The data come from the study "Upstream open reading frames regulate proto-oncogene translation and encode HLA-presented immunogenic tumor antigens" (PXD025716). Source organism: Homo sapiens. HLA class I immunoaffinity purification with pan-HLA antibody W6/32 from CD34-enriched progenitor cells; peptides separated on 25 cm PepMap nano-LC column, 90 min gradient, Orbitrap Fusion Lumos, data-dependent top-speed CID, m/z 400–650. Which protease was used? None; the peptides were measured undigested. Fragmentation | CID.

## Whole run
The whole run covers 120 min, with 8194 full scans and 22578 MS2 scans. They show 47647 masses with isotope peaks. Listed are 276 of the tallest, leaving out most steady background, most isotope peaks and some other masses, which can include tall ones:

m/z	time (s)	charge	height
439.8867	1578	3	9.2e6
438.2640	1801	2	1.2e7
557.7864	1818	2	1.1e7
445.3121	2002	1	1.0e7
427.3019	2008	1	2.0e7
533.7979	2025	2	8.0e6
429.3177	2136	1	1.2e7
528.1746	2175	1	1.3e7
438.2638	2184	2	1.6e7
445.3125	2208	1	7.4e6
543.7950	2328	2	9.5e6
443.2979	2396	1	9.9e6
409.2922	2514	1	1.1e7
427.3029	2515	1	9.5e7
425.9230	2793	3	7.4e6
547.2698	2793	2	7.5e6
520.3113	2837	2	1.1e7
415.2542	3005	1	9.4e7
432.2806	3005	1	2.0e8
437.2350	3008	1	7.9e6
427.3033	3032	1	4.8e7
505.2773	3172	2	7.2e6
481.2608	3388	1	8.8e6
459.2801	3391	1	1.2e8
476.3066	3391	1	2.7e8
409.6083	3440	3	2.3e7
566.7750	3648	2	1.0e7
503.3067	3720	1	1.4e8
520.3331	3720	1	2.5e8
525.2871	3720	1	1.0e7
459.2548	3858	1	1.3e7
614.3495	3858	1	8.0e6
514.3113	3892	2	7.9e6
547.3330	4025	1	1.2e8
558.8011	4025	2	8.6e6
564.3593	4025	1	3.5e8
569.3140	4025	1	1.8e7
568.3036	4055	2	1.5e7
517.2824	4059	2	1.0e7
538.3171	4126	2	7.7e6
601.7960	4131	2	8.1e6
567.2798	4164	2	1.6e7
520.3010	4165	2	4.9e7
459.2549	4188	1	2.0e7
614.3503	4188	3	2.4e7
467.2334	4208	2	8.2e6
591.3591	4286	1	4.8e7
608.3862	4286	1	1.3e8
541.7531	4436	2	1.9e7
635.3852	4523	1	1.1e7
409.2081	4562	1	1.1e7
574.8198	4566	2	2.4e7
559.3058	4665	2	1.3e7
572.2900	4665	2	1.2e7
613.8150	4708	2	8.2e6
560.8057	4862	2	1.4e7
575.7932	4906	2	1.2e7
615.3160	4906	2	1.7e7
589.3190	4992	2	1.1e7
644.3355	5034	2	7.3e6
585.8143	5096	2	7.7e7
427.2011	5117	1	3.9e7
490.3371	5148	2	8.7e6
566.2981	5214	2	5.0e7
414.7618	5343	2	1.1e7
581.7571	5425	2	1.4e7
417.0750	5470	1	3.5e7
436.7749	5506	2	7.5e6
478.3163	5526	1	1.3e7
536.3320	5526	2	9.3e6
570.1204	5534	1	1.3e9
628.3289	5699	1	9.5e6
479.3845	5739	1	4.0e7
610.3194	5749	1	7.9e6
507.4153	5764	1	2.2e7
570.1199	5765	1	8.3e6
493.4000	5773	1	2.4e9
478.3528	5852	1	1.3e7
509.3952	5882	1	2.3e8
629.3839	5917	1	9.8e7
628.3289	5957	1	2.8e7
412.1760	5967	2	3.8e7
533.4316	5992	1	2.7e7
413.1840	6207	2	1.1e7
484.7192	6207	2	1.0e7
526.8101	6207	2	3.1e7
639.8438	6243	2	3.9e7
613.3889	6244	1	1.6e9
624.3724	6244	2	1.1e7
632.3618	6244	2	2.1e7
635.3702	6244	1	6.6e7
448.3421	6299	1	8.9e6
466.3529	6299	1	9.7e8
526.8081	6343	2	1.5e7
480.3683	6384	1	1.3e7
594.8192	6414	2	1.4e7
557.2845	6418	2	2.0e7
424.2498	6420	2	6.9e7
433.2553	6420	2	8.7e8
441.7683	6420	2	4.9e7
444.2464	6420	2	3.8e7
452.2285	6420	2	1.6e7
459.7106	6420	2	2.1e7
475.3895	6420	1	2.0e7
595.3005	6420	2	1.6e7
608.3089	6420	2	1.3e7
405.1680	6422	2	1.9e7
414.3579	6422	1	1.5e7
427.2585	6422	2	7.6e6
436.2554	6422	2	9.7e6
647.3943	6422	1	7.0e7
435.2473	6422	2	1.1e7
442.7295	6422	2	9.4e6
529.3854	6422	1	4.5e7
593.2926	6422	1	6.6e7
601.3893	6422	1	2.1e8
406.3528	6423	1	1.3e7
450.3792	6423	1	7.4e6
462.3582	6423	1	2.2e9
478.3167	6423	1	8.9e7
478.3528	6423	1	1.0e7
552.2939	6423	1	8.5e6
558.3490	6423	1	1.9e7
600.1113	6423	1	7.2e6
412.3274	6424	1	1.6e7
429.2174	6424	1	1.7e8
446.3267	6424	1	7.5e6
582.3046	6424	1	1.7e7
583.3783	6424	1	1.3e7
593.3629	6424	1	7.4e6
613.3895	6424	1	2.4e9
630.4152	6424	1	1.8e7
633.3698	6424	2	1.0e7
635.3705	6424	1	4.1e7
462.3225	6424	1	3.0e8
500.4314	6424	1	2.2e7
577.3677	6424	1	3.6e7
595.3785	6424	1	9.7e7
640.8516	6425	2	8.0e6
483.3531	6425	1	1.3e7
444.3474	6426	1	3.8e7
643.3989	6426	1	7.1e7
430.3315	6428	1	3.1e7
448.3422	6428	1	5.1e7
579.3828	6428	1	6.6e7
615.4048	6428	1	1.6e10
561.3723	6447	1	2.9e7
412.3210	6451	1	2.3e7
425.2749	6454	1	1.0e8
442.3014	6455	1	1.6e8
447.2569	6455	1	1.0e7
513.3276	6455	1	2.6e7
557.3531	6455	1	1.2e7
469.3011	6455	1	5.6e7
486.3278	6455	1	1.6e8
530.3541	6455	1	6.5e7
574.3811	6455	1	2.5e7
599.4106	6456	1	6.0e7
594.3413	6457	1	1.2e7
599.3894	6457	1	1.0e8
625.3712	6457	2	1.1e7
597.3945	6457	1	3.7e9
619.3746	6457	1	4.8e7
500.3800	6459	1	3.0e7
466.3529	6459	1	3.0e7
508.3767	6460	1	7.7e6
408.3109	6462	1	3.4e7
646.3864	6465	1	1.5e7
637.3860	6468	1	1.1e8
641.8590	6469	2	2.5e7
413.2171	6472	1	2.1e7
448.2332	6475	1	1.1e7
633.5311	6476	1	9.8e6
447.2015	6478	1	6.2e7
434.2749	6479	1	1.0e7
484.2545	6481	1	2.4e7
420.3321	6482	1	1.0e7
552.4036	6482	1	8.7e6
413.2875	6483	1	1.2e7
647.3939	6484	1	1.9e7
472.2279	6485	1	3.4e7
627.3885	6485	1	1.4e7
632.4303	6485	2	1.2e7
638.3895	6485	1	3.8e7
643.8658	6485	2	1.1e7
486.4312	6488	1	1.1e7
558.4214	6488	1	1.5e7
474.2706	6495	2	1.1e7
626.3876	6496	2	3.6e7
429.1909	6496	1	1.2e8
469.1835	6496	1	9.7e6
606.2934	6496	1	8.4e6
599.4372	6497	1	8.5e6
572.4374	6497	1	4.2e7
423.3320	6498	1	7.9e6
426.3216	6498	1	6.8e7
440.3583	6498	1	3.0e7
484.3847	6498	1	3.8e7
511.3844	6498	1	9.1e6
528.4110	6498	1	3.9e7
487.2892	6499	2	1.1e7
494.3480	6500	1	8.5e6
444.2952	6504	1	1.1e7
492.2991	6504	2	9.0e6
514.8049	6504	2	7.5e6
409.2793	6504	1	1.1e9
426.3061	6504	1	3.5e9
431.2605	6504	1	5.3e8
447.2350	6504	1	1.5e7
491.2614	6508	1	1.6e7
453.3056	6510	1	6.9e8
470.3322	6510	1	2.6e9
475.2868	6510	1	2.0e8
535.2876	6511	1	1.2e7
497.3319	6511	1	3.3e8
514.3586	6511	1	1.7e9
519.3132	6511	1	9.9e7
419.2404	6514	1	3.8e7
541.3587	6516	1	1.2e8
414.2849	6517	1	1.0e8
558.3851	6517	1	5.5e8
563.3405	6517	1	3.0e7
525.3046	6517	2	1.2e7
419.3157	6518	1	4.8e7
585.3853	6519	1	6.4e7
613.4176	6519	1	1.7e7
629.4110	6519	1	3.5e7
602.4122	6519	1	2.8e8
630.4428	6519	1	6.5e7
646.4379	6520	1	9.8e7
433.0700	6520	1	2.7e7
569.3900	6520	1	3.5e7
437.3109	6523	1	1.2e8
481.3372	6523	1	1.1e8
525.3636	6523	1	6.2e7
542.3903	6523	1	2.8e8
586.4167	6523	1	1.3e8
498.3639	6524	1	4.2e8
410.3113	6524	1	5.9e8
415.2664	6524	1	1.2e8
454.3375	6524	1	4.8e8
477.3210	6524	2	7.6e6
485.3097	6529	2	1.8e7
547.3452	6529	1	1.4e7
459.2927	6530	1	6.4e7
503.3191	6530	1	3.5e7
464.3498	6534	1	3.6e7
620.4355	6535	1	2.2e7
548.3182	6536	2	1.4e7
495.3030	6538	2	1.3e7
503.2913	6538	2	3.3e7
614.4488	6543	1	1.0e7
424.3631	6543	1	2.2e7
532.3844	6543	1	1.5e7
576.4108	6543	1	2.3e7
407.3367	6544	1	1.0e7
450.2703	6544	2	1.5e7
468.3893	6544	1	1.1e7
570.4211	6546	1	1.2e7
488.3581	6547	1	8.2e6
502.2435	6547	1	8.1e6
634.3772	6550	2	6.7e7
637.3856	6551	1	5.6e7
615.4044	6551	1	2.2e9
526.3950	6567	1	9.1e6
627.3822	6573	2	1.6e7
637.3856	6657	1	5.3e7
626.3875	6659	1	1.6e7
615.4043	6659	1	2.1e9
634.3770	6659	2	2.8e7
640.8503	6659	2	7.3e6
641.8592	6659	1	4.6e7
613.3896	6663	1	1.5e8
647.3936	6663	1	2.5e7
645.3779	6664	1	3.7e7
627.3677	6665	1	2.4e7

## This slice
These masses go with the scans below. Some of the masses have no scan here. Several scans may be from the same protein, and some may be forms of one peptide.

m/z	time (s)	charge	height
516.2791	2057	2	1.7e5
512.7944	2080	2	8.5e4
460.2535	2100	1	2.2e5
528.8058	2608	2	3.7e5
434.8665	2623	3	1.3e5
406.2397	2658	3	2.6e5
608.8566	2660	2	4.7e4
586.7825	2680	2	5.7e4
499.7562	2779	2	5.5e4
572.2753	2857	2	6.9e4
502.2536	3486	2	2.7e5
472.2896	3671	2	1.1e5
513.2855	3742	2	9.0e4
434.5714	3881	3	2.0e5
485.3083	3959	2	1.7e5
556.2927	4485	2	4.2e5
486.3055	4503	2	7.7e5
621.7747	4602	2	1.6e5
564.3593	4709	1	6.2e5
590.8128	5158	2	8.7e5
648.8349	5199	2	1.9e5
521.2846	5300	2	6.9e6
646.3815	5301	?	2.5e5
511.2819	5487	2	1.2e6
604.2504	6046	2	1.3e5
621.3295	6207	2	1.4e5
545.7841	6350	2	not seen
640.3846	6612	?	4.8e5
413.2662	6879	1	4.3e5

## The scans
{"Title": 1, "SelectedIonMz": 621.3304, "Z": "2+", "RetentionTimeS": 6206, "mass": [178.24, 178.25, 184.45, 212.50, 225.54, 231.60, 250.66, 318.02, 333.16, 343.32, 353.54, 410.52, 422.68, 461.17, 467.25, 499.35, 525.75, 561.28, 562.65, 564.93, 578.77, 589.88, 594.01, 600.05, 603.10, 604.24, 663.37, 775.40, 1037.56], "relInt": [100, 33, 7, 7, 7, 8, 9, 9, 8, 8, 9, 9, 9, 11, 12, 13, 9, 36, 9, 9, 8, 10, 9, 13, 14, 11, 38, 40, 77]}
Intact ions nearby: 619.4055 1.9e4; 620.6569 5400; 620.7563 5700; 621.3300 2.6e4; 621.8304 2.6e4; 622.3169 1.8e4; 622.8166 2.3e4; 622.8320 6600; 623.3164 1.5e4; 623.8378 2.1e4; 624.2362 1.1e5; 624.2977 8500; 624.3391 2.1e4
Identified fragments:
561.28 y(4)
775.40 y(6)
467.25 b(4)
1037.56 b(9)
663.37 b(6)-H2O
Peptide call: [Gln->pyro-Glu]-QELLTIAERW
Confidence: very likely, 90%

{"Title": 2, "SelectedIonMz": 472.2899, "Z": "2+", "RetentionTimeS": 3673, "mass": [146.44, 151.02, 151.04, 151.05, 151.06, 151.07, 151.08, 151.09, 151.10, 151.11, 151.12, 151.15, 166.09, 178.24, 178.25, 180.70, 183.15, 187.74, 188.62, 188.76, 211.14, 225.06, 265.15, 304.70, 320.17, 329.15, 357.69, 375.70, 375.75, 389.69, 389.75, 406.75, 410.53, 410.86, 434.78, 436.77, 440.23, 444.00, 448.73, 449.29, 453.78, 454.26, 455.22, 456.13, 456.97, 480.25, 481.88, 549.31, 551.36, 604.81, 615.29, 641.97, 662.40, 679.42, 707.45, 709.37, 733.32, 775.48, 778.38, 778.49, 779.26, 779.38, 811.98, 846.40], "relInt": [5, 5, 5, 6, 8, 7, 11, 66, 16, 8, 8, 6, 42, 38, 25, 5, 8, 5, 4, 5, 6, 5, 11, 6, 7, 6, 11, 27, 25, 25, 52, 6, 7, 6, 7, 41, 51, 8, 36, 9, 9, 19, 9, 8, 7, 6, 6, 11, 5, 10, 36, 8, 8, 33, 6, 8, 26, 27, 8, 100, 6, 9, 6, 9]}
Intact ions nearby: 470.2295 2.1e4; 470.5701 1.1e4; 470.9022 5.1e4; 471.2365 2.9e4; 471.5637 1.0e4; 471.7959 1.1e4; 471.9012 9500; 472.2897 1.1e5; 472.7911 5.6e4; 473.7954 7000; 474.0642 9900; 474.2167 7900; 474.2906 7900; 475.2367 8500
Identified fragments:
166.09 y(1)
265.15 y(2)
549.31 y(5)
662.40 y(6)
775.48 y(7)
436.77 y(8)²⁺
551.36 b(5)
304.70 b(6)²⁺
679.42 b(7)
778.49 b(8)
389.75 b(8)²⁺
151.09 b(2)-H2O
Peptide call: APLLRGAVF
Confidence: near certain, 99%

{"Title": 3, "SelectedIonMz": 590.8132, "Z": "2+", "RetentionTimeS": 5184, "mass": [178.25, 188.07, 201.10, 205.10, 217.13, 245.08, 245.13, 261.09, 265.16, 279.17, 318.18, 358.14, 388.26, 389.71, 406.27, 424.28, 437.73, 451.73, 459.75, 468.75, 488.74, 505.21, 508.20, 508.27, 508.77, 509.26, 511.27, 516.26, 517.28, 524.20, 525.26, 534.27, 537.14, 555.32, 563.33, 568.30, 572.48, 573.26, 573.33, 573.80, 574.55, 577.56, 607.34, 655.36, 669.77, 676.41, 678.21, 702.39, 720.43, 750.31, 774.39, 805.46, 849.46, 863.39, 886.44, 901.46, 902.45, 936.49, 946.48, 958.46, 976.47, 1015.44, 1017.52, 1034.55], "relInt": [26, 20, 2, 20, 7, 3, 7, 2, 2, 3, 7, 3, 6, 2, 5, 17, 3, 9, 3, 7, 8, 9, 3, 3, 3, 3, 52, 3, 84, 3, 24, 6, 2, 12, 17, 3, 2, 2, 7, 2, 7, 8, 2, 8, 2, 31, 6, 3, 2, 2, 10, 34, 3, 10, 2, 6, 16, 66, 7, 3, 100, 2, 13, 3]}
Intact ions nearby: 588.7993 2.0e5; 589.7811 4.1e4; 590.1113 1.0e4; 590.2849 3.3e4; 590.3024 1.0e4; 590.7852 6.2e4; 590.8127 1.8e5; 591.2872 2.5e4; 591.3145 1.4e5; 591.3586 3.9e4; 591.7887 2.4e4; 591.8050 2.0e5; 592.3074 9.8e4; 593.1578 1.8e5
Identified fragments:
279.17 y(2)
563.33 y(4)
676.41 y(5)
805.46 y(6)
936.49 y(7)
468.75 y(7)²⁺
517.28 y(8)²⁺
245.13 b(2)
505.21 b(4)
774.39 b(6)
902.45 b(7)
451.73 b(7)²⁺
525.26 b(8)²⁺
459.75 y(7)-H2O²⁺
508.27 y(8)-H2O²⁺
508.77 y(8)-NH3²⁺
516.26 b(8)-H2O²⁺
217.13 a(2)
261.09 int ME
358.14 int PME
Peptide call: FPMELRQFL
Confidence: near certain, 99%
Probable co-eluting peptide: AEDFLEKLAF, charge 2, m/z 591.81; its peaks: y(5) 607.34, y(6) 720.43, b(8) 946.48, b(9) 1017.52

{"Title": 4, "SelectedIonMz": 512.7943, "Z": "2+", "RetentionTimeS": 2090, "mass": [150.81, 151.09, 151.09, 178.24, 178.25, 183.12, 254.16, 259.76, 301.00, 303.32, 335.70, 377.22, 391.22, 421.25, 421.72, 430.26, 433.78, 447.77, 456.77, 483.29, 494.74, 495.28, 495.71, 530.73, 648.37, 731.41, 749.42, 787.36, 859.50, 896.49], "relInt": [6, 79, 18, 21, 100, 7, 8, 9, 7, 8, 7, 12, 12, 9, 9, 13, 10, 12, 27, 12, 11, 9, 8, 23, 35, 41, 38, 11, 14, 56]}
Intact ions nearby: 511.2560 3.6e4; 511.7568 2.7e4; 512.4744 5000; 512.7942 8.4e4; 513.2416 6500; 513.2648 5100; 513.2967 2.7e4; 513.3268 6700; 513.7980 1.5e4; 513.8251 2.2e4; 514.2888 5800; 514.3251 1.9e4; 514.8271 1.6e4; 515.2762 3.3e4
Identified fragments:
648.37 y(6)
749.42 y(7)
896.49 y(8)
377.22 b(3)
731.41 b(7)
859.50 b(8)
421.25 b(8)-H2O²⁺
483.29 int PVASK
Peptide call: KFTPVASKF
Confidence: near certain, 99%

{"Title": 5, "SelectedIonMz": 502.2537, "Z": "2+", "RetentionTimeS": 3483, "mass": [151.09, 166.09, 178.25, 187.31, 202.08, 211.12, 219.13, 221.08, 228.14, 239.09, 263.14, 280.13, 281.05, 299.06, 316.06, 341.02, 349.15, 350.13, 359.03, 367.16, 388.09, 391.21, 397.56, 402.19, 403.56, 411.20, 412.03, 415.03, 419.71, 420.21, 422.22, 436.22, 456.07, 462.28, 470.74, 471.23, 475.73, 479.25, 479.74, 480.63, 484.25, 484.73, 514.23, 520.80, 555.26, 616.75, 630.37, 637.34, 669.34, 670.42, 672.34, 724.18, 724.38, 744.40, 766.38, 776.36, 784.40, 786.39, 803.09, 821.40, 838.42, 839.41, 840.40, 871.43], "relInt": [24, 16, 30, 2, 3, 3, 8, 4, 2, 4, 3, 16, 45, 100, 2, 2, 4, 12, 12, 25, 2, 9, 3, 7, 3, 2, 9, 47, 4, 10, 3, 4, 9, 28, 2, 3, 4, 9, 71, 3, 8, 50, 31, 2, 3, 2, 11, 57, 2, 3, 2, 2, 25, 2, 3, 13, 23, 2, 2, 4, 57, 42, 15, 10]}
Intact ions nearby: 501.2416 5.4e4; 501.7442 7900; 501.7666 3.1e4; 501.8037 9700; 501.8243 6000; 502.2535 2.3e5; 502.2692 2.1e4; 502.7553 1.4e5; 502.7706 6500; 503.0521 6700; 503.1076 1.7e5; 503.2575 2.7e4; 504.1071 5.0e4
Identified fragments:
166.09 y(1)
280.13 y(2)
367.16 y(3)
514.23 y(4)
776.36 y(6)
228.14 b(2)
391.21 b(3)
637.34 b(5)
724.38 b(6)
838.42 b(7)
419.71 b(7)²⁺
349.15 y(3)-H2O
350.13 y(3)-NH3
211.12 b(2)-NH3
821.40 b(7)-NH3
Peptide call: ARYVFSNF
Confidence: near certain, 99%

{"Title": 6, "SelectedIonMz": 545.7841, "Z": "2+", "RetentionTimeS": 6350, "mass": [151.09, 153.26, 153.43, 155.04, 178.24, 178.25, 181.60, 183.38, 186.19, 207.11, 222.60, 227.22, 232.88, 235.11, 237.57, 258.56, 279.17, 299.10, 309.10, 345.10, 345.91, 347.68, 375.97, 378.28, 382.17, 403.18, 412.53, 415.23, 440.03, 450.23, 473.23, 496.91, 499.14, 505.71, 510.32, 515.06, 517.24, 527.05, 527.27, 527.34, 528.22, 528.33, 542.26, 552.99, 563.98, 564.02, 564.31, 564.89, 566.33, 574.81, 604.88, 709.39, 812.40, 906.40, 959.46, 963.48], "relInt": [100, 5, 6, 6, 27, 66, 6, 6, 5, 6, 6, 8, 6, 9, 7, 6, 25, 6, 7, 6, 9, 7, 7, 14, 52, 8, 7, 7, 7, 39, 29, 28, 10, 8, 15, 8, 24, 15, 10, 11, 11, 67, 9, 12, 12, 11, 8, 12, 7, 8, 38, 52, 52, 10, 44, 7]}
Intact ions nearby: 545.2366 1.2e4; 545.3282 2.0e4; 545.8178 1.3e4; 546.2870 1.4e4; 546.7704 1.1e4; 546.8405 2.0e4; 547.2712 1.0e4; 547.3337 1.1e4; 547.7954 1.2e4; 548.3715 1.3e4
Identified fragments:
279.17 y(2)
709.39 y(6)
235.11 b(2)
382.17 b(3)
812.40 b(7)
959.46 b(8)
207.11 a(2)
Peptide call: AYFYGPIFI
Confidence: near certain, 98%

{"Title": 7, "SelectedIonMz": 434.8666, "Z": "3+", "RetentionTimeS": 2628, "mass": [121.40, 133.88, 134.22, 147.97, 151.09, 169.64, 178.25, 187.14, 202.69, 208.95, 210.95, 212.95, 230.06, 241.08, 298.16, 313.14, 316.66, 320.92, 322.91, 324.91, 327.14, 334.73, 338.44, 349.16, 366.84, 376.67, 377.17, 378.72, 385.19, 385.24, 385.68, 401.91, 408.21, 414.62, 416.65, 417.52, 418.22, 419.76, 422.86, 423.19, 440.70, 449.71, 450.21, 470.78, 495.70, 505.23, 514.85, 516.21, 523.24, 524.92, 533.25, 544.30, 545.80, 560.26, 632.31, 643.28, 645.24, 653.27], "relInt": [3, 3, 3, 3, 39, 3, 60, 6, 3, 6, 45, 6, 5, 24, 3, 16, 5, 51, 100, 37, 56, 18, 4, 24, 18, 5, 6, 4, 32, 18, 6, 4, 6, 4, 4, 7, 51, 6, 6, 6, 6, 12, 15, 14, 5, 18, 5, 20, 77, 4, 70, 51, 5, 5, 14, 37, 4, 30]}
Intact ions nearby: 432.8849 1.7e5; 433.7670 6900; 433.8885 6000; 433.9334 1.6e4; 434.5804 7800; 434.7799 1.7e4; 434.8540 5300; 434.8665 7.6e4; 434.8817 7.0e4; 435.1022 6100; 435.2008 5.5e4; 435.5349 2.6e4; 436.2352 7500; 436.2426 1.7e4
Identified fragments: -
Peptide call: no reliable match

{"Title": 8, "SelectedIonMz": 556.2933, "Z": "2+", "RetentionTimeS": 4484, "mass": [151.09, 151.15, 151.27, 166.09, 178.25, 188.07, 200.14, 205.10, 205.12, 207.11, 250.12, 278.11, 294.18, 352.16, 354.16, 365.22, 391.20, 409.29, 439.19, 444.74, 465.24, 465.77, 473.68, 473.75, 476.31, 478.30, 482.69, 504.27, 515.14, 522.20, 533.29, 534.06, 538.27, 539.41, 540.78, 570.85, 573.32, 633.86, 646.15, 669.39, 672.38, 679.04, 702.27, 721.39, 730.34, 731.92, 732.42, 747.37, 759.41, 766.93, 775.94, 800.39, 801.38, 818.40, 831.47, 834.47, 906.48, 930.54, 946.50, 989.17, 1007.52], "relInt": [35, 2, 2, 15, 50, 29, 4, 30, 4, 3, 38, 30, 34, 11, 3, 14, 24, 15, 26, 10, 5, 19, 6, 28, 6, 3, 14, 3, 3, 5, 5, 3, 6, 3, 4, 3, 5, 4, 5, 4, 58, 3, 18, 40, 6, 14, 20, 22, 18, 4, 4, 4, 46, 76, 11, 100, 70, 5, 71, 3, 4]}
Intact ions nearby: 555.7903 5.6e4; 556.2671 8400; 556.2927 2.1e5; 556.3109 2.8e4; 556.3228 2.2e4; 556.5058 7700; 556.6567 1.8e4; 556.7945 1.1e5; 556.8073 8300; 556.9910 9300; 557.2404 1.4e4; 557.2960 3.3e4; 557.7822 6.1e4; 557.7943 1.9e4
Identified fragments:
166.09 y(1)
294.18 y(2)
365.22 y(3)
478.30 y(4)
721.39 y(6)
834.47 y(7)
278.11 b(2)
391.20 b(3)
747.37 b(6)
818.40 b(7)
946.50 b(8)
473.75 b(8)²⁺
730.34 b(6)-NH3
800.39 b(7)-H2O
801.38 b(7)-NH3
465.24 b(8)-NH3²⁺
250.12 a(2)
200.14 int AK
Peptide call: NYLDQIAKF
Confidence: near certain, 99%

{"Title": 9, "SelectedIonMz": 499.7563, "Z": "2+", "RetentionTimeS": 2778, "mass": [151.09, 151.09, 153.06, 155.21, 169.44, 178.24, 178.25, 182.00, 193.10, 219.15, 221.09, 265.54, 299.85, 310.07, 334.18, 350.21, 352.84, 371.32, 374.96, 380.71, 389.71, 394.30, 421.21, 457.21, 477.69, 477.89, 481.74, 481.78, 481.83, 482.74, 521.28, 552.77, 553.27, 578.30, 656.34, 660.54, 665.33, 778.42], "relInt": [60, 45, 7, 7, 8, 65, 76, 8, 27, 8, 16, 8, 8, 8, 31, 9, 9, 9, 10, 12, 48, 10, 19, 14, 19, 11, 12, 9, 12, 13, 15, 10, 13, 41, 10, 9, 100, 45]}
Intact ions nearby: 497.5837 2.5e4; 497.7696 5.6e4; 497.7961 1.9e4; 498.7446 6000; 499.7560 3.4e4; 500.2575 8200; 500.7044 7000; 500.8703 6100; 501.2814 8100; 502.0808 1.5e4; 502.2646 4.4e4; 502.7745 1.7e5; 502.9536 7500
Identified fragments:
521.28 y(4)
578.30 y(5)
665.33 y(6)
778.42 y(7)
389.71 y(7)²⁺
221.09 b(2)
334.18 b(3)
421.21 b(4)
380.71 y(7)-H2O²⁺
193.10 a(2)
Peptide call: GYLSGFQAR
Confidence: very likely, 90%

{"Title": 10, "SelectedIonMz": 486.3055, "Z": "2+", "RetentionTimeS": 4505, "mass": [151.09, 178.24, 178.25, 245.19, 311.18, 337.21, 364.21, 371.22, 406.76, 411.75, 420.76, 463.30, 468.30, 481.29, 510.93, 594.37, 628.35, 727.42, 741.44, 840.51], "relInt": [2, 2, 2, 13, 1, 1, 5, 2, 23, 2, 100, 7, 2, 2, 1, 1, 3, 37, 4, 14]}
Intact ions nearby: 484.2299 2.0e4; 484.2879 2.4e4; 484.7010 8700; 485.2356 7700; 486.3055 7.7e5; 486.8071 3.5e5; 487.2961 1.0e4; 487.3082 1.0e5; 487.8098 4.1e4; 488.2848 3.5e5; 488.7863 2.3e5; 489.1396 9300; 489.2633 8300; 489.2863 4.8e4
Identified fragments:
245.19 y(2)
311.18 b(3)
481.29 b(5)
628.35 b(6)
727.42 b(7)
364.21 b(7)²⁺
840.51 b(8)
420.76 b(8)²⁺
411.75 b(8)-H2O²⁺
Peptide call: GPRAVFVLL
Confidence: near certain, 99%

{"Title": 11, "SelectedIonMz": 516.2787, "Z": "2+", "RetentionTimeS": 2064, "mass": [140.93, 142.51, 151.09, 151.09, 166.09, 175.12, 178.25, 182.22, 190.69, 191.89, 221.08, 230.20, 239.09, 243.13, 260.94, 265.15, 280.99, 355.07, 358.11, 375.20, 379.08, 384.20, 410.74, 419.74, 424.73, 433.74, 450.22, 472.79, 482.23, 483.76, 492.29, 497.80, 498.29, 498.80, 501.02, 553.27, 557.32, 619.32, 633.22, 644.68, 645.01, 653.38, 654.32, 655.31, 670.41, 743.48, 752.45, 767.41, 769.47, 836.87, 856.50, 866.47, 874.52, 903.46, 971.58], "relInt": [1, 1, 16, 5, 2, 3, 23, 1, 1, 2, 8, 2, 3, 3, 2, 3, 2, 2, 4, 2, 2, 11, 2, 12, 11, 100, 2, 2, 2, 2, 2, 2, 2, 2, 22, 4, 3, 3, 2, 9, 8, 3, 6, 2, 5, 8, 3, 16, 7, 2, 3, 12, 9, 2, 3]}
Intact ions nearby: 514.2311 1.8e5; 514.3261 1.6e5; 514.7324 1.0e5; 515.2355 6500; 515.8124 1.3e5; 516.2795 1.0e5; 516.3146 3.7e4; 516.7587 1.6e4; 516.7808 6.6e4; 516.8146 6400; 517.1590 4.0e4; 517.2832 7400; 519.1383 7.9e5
Identified fragments:
166.09 y(1)
265.15 y(2)
903.46 y(8)
482.23 b(4)
553.27 b(5)
654.32 b(6)
767.41 b(7)
384.20 b(7)²⁺
866.47 b(8)
433.74 b(8)²⁺
375.20 b(7)-H2O²⁺
424.73 b(8)-H2O²⁺
Peptide call: KESHATLVF
Confidence: near certain, 99%
Probable co-eluting peptide: RMVAVLVSR, charge 2, m/z 515.81; its peaks: y(1) 175.12, b(5) 557.32, b(6) 670.41, y(7) 743.48, b(7) 769.47, b(8) 856.50, y(8) 874.52

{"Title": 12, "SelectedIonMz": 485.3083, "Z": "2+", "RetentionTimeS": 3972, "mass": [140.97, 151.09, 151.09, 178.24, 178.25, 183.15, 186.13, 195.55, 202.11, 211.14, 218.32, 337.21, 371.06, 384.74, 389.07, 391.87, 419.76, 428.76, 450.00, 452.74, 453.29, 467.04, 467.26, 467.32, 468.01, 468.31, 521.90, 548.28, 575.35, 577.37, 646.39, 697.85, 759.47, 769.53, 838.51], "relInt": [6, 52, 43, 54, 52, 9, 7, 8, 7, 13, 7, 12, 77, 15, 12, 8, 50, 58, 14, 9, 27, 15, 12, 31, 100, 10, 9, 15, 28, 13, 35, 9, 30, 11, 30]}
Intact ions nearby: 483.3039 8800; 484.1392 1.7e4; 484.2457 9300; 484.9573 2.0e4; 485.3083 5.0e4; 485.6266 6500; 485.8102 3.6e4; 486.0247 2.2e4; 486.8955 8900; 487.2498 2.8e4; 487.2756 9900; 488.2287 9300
Identified fragments:
575.35 y(5)
646.39 y(6)
759.47 y(7)
428.76 y(8)²⁺
211.14 b(2)
838.51 b(8)
419.76 b(8)²⁺
183.15 a(2)
Peptide call: LPIASSIRL
Confidence: very likely, 90%
Not ruled out: LPLALRTVS (long shot, 10%)

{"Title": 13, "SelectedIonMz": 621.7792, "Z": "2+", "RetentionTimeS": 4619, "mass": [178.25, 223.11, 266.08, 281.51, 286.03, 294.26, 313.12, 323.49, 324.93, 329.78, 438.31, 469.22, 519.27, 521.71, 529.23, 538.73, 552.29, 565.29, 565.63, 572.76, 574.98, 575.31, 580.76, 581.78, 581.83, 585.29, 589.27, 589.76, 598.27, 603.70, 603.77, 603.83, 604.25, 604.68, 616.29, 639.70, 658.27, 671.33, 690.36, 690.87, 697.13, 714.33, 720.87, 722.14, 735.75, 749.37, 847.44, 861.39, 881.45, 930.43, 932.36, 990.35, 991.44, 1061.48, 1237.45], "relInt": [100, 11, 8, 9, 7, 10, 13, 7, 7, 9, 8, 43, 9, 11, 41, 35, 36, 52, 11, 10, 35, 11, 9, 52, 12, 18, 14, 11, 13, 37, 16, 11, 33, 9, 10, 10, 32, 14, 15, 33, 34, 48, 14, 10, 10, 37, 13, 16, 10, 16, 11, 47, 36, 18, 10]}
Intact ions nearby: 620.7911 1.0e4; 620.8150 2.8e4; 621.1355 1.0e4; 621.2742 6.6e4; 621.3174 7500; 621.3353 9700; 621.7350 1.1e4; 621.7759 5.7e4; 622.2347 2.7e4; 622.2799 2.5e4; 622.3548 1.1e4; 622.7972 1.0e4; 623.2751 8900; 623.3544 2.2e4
Identified fragments:
529.23 y(4)
658.27 y(5)
585.29 b(5)
714.33 b(6)
861.39 b(7)
1061.48 b(9)
Peptide call: EEVNIEFEAY
Confidence: very likely, 90%

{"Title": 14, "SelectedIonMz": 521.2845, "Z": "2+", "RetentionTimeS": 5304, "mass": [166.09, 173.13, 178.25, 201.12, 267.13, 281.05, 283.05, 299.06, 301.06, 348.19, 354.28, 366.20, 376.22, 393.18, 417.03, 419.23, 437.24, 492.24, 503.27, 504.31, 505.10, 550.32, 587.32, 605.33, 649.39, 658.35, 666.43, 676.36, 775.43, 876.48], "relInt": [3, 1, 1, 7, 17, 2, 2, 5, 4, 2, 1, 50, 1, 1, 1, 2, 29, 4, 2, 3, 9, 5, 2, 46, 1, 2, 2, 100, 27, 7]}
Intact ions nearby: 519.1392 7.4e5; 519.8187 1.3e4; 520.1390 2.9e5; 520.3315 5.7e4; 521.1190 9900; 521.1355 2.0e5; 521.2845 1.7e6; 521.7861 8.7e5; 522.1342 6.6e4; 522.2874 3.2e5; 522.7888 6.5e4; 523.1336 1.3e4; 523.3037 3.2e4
Identified fragments:
166.09 y(1)
267.13 y(2)
366.20 y(3)
437.24 y(4)
550.32 y(5)
649.39 y(6)
393.18 b(3)
492.24 b(4)
605.33 b(5)
676.36 b(6)
775.43 b(7)
876.48 b(8)
348.19 y(3)-H2O
419.23 y(4)-H2O
587.32 b(5)-H2O
658.35 b(6)-H2O
173.13 int VT-CO
201.12 int VT
Peptide call: TYQVLAVTF
Confidence: near certain, 99%

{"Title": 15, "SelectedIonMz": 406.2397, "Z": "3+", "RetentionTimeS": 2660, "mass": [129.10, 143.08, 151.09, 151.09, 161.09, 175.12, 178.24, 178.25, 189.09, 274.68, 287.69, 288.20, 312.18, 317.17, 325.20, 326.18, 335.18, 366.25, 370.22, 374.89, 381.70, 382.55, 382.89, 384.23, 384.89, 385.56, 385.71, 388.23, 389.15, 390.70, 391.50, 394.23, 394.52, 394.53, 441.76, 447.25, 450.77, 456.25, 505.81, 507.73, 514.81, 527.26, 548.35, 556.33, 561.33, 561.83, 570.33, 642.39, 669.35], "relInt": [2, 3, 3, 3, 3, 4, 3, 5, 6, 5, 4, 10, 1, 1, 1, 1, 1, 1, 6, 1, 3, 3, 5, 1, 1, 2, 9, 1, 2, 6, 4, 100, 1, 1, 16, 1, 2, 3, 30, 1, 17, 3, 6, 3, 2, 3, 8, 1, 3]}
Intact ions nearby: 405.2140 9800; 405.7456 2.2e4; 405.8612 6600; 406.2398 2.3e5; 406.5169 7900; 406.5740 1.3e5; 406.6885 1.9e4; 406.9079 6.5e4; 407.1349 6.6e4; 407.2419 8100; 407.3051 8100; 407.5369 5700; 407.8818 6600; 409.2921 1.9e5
Identified fragments:
175.12 y(1)
288.20 y(2)
548.35 y(4)
274.68 y(4)²⁺
325.20 y(5)²⁺
450.77 y(8)²⁺
514.81 y(9)²⁺
189.09 b(2)
669.35 b(7)
335.18 b(7)²⁺
441.76 y(8)-H2O²⁺
505.81 y(9)-H2O²⁺
556.33 y(10)-H2O²⁺
326.18 b(7)-H2O²⁺
456.25 b(9)-H2O²⁺
161.09 a(2)
Peptide call: STKPPGTFLLR
Confidence: near certain, 99%

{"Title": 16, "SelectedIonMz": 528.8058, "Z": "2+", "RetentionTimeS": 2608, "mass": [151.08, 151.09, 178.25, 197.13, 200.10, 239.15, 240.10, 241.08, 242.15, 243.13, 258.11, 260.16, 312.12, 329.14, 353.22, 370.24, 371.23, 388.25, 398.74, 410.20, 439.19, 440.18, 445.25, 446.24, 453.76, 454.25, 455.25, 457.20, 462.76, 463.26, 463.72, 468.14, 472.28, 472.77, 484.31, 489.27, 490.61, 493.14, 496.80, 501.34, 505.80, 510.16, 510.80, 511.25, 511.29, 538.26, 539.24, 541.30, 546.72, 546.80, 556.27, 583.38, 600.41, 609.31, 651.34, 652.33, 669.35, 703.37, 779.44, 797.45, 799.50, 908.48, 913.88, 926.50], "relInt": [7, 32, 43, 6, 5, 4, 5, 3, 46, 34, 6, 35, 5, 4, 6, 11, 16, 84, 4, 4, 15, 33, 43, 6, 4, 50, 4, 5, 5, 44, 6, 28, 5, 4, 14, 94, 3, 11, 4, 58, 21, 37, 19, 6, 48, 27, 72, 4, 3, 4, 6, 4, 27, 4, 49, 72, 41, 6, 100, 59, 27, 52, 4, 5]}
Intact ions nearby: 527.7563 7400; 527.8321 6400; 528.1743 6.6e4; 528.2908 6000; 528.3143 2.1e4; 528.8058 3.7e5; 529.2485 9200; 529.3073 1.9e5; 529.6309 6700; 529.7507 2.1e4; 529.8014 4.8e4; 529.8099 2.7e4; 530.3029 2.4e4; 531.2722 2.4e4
Identified fragments:
260.16 y(2)
388.25 y(3)
501.34 y(4)
600.41 y(5)
799.50 y(7)
258.11 b(2)
329.14 b(3)
457.20 b(4)
556.27 b(5)
669.35 b(6)
797.45 b(7)
463.26 b(8)²⁺
242.15 y(2)-H2O
243.13 y(2)-NH3
370.24 y(3)-H2O
371.23 y(3)-NH3
484.31 y(4)-NH3
583.38 y(5)-NH3
240.10 b(2)-H2O
241.08 b(2)-NH3
312.12 b(3)-NH3
439.19 b(4)-H2O
440.18 b(4)-NH3
538.26 b(5)-H2O
539.24 b(5)-NH3
651.34 b(6)-H2O
652.33 b(6)-NH3
779.44 b(7)-H2O
908.48 b(8)-NH3
454.25 b(8)-H2O²⁺
200.10 int AQ
Peptide call: QEAQVLKQL
Confidence: near certain, 99%

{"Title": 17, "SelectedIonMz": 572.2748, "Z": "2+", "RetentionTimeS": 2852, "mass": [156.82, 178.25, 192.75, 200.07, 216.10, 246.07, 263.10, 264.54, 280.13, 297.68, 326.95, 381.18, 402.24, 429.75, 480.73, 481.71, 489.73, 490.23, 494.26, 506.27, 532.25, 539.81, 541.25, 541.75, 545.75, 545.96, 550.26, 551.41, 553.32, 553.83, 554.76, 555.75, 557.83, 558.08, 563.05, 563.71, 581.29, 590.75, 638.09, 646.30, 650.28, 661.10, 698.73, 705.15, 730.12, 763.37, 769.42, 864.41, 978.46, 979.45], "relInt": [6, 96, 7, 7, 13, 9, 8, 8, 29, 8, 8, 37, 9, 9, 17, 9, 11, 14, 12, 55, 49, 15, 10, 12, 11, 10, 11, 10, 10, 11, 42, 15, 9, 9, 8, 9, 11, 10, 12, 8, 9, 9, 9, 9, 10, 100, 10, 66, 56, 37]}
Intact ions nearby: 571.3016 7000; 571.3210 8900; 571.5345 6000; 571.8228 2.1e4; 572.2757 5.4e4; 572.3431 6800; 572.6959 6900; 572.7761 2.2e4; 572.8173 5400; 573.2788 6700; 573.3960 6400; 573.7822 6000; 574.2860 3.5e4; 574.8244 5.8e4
Identified fragments:
280.13 y(2)
381.18 y(3)
494.26 y(4)
581.29 y(5)
650.28 b(5)
763.37 b(6)
864.41 b(7)
978.46 b(8)
489.73 b(8)²⁺
263.10 y(2)-NH3
480.73 b(8)-H2O²⁺
Peptide call: RYNESLTNF
Confidence: near certain, 99%

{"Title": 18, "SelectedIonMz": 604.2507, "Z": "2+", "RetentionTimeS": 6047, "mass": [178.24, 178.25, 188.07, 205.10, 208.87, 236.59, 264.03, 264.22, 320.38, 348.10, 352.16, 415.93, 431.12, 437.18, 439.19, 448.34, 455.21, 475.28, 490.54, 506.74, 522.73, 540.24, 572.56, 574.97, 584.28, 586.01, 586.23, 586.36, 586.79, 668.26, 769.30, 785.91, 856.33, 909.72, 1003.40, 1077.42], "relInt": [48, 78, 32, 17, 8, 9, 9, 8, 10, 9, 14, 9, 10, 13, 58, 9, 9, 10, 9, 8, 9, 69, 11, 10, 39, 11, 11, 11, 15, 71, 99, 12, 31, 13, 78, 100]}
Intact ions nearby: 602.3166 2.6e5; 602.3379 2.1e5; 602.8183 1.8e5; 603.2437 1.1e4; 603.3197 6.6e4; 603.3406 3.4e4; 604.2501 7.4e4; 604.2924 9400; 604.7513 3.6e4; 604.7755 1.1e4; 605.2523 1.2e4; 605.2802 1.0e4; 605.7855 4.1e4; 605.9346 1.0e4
Identified fragments:
205.10 y(1)
352.16 y(2)
439.19 y(3)
540.24 y(4)
668.26 b(5)
769.30 b(6)
856.33 b(7)
1003.40 b(8)
Peptide call: FEFDETSFW
Confidence: near certain, 99%

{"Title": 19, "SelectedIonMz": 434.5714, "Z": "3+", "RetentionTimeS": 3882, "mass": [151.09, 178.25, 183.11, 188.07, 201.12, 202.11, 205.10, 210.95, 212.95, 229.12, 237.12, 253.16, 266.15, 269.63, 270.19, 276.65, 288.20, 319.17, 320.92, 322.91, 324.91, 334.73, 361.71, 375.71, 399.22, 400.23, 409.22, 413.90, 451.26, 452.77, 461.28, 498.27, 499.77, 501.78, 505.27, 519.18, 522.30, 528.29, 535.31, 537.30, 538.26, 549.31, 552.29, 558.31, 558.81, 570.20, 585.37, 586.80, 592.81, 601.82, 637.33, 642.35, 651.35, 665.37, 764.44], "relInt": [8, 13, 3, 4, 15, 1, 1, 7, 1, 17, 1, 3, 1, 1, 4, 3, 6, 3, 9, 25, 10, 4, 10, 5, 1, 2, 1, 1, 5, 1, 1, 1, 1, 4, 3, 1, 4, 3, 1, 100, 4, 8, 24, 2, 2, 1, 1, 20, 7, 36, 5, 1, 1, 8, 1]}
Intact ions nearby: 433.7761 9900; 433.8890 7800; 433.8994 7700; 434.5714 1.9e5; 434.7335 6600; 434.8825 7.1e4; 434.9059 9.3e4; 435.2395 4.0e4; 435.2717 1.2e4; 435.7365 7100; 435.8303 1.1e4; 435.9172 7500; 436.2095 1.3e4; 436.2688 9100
Identified fragments:
205.10 y(1)
552.29 y(4)
276.65 y(4)²⁺
665.37 y(5)
764.44 y(6)
451.26 y(7)²⁺
501.78 y(8)²⁺
537.30 y(9)²⁺
601.82 y(10)²⁺
229.12 b(2)
538.26 b(5)
269.63 b(5)²⁺
637.33 b(6)
319.17 b(6)²⁺
375.71 b(7)²⁺
549.31 b(10)²⁺
528.29 y(9)-H2O²⁺
592.81 y(10)-H2O²⁺
201.12 a(2)
409.22 int ATHV
461.28 int LPLH
Peptide call: VEATHVLPLHW
Confidence: near certain, 99%

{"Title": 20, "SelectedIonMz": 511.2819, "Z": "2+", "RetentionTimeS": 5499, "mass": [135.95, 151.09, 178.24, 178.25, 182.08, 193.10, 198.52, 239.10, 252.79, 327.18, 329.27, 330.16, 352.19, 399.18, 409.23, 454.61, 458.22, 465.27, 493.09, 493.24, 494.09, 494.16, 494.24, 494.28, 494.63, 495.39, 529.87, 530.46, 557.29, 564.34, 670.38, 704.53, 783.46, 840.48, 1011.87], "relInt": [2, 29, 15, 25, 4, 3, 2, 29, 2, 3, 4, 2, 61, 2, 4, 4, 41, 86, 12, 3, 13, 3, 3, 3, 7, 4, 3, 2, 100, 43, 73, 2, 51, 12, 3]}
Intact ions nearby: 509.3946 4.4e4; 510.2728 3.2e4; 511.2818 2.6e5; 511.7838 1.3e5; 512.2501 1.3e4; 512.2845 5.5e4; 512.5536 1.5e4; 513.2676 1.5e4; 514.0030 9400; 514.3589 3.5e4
Identified fragments:
182.08 y(1)
239.10 y(2)
352.19 y(3)
465.27 y(4)
564.34 y(5)
330.16 b(3)
458.22 b(4)
557.29 b(5)
670.38 b(6)
783.46 b(7)
840.48 b(8)
Peptide call: SELQVLLGY
Confidence: near certain, 99%

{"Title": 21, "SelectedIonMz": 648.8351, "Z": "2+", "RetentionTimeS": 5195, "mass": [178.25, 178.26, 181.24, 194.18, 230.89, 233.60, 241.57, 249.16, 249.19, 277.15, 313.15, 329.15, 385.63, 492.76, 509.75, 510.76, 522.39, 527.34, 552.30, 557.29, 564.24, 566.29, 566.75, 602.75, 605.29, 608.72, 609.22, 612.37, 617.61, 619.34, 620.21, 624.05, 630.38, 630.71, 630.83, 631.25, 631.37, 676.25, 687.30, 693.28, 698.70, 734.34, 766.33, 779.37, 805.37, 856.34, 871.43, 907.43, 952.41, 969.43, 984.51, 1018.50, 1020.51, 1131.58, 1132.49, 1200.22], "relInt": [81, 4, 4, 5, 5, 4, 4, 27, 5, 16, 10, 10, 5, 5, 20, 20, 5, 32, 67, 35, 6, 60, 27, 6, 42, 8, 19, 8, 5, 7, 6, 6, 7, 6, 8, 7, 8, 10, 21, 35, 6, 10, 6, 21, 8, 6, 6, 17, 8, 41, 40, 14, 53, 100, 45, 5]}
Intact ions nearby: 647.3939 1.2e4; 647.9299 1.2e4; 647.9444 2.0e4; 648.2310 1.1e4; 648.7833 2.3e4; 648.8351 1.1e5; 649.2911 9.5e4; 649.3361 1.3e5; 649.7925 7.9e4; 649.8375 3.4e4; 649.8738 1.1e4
Identified fragments:
313.15 y(2)
779.37 y(6)
907.43 y(7)
1020.51 y(8)
510.76 y(8)²⁺
277.15 b(2)
619.34 b(5)
871.43 b(7)
984.51 b(8)
492.76 b(8)²⁺
1131.58 b(9)
566.29 b(9)²⁺
557.29 b(9)-H2O²⁺
249.16 a(2)
Peptide call: LYIQTDHLFF
Confidence: near certain, 99%
Probable co-eluting peptide: NYSGAAEYLYF, charge 2, m/z 649.29; its peaks: y(2) 329.15, b(6) 564.24, y(4) 605.29, b(7) 693.28, y(5) 734.34, y(6) 805.37, b(8) 856.34, b(9) 969.43, b(10) 1132.49

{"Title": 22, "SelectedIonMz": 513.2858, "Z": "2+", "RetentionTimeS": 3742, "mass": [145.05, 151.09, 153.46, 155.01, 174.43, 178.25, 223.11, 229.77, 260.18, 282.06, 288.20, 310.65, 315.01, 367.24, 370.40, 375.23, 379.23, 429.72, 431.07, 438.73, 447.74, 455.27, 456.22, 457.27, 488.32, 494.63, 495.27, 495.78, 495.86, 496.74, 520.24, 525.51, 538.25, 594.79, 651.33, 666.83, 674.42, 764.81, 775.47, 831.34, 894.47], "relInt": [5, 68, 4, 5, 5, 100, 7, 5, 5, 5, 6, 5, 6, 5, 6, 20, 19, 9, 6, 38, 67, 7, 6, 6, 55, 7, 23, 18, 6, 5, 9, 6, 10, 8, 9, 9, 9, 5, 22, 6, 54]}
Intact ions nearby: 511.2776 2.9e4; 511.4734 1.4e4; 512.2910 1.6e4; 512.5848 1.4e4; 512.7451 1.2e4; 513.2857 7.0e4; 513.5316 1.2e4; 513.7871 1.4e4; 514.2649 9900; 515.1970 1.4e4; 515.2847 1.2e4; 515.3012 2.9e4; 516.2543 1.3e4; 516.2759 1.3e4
Identified fragments:
288.20 y(2)
375.23 y(3)
488.32 y(4)
674.42 y(6)
775.47 y(7)
538.25 b(5)
651.33 b(6)
894.47 b(8)
447.74 b(8)²⁺
379.23 y(7)-H2O²⁺
520.24 b(5)-H2O
438.73 b(8)-H2O²⁺
223.11 a(2)
Peptide call: SYTSVLSRL
Confidence: near certain, 99%

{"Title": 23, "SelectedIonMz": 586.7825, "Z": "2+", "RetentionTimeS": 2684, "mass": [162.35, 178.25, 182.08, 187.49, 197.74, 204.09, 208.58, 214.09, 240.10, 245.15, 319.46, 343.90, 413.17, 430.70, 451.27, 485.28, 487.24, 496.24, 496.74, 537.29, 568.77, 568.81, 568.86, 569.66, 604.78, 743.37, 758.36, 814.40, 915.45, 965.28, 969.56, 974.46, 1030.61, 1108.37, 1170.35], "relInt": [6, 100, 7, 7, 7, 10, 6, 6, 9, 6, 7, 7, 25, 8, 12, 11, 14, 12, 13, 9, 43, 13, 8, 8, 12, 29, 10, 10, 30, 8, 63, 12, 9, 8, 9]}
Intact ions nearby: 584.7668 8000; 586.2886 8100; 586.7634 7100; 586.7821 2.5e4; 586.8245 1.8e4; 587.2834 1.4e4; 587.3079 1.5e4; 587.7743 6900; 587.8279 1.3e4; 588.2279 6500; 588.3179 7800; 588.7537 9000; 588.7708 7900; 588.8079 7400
Identified fragments:
182.08 y(1)
451.27 y(3)
743.37 y(5)
814.40 y(6)
915.45 y(7)
496.24 b(8)²⁺
240.10 b(2)-H2O
413.17 b(4)-NH3
430.70 b(7)-H2O²⁺
974.46 b(8)-NH3
487.24 b(8)-H2O²⁺
496.74 b(8)²⁺ isotope
Peptide call: QETAYERLY
Confidence: near certain, 99%

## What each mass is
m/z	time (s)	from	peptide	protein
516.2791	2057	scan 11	KESHATLVF	STAT3
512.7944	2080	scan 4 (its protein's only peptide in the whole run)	KFTPVASKF	ZYX (rests on one peptide)
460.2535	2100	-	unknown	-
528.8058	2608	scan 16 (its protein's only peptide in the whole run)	QEAQVLKQL	STMN3 (or a close relative) (rests on one peptide)
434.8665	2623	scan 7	unknown	-
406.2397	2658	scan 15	STKPPGTFLLR	STAT3
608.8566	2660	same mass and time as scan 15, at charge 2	STKPPGTFLLR	STAT3
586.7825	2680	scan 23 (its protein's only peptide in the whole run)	QETAYERLY	COG6 (rests on one peptide)
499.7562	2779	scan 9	GYLSGFQAR	-
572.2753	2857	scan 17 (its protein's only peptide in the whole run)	RYNESLTNF	CNOT6 (rests on one peptide)
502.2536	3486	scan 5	ARYVFSNF	TSC2
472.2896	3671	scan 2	APLLRGAVF	TSC2
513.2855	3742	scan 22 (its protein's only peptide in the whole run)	SYTSVLSRL	EPG5 (rests on one peptide)
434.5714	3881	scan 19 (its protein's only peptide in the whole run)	VEATHVLPLHW	CDC23 (rests on one peptide)
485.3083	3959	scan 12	LPIASSIRL	TSC2
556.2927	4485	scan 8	NYLDQIAKF	KDM5C (or a close relative)
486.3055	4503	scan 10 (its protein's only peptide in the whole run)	GPRAVFVLL	TFE3 (rests on one peptide)
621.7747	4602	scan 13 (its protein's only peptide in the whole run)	EEVNIEFEAY	BCCIP (rests on one peptide)
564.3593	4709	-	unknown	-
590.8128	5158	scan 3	FPMELRQFL	STAT3
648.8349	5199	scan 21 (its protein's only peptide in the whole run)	LYIQTDHLFF	ADAM10 (rests on one peptide)
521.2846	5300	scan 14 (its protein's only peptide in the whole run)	TYQVLAVTF	SNRNP40 (rests on one peptide)
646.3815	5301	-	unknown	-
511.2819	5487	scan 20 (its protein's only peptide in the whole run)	SELQVLLGY	PIAS1 (rests on one peptide)
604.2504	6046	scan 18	FEFDETSFW	KLHDC2
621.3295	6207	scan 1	[Gln->pyro-Glu]-QELLTIAERW	KDM5C (or a close relative)
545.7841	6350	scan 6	AYFYGPIFI	PBRM1
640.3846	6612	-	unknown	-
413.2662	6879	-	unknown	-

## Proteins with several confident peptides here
- Scans 1 and 8: 2 peptides of Lysine-specific demethylase 5C (KDM5C, P41229). These scans cover residues 84-92 and 974-983 of its 1560 residues. Each could also come from a close relative.
- Scans 2, 5 and 12: 3 peptides of Tuberin (TSC2, P49815). These scans cover residues 289-297, 604-612 and 1031-1038 of its 1807 residues.
- Scans 3, 11 and 15: 3 peptides of Signal transducer and activator of transcription 3 (STAT3, P40763). These scans cover residues 26-34, 49-57 and 599-609 of its 770 residues.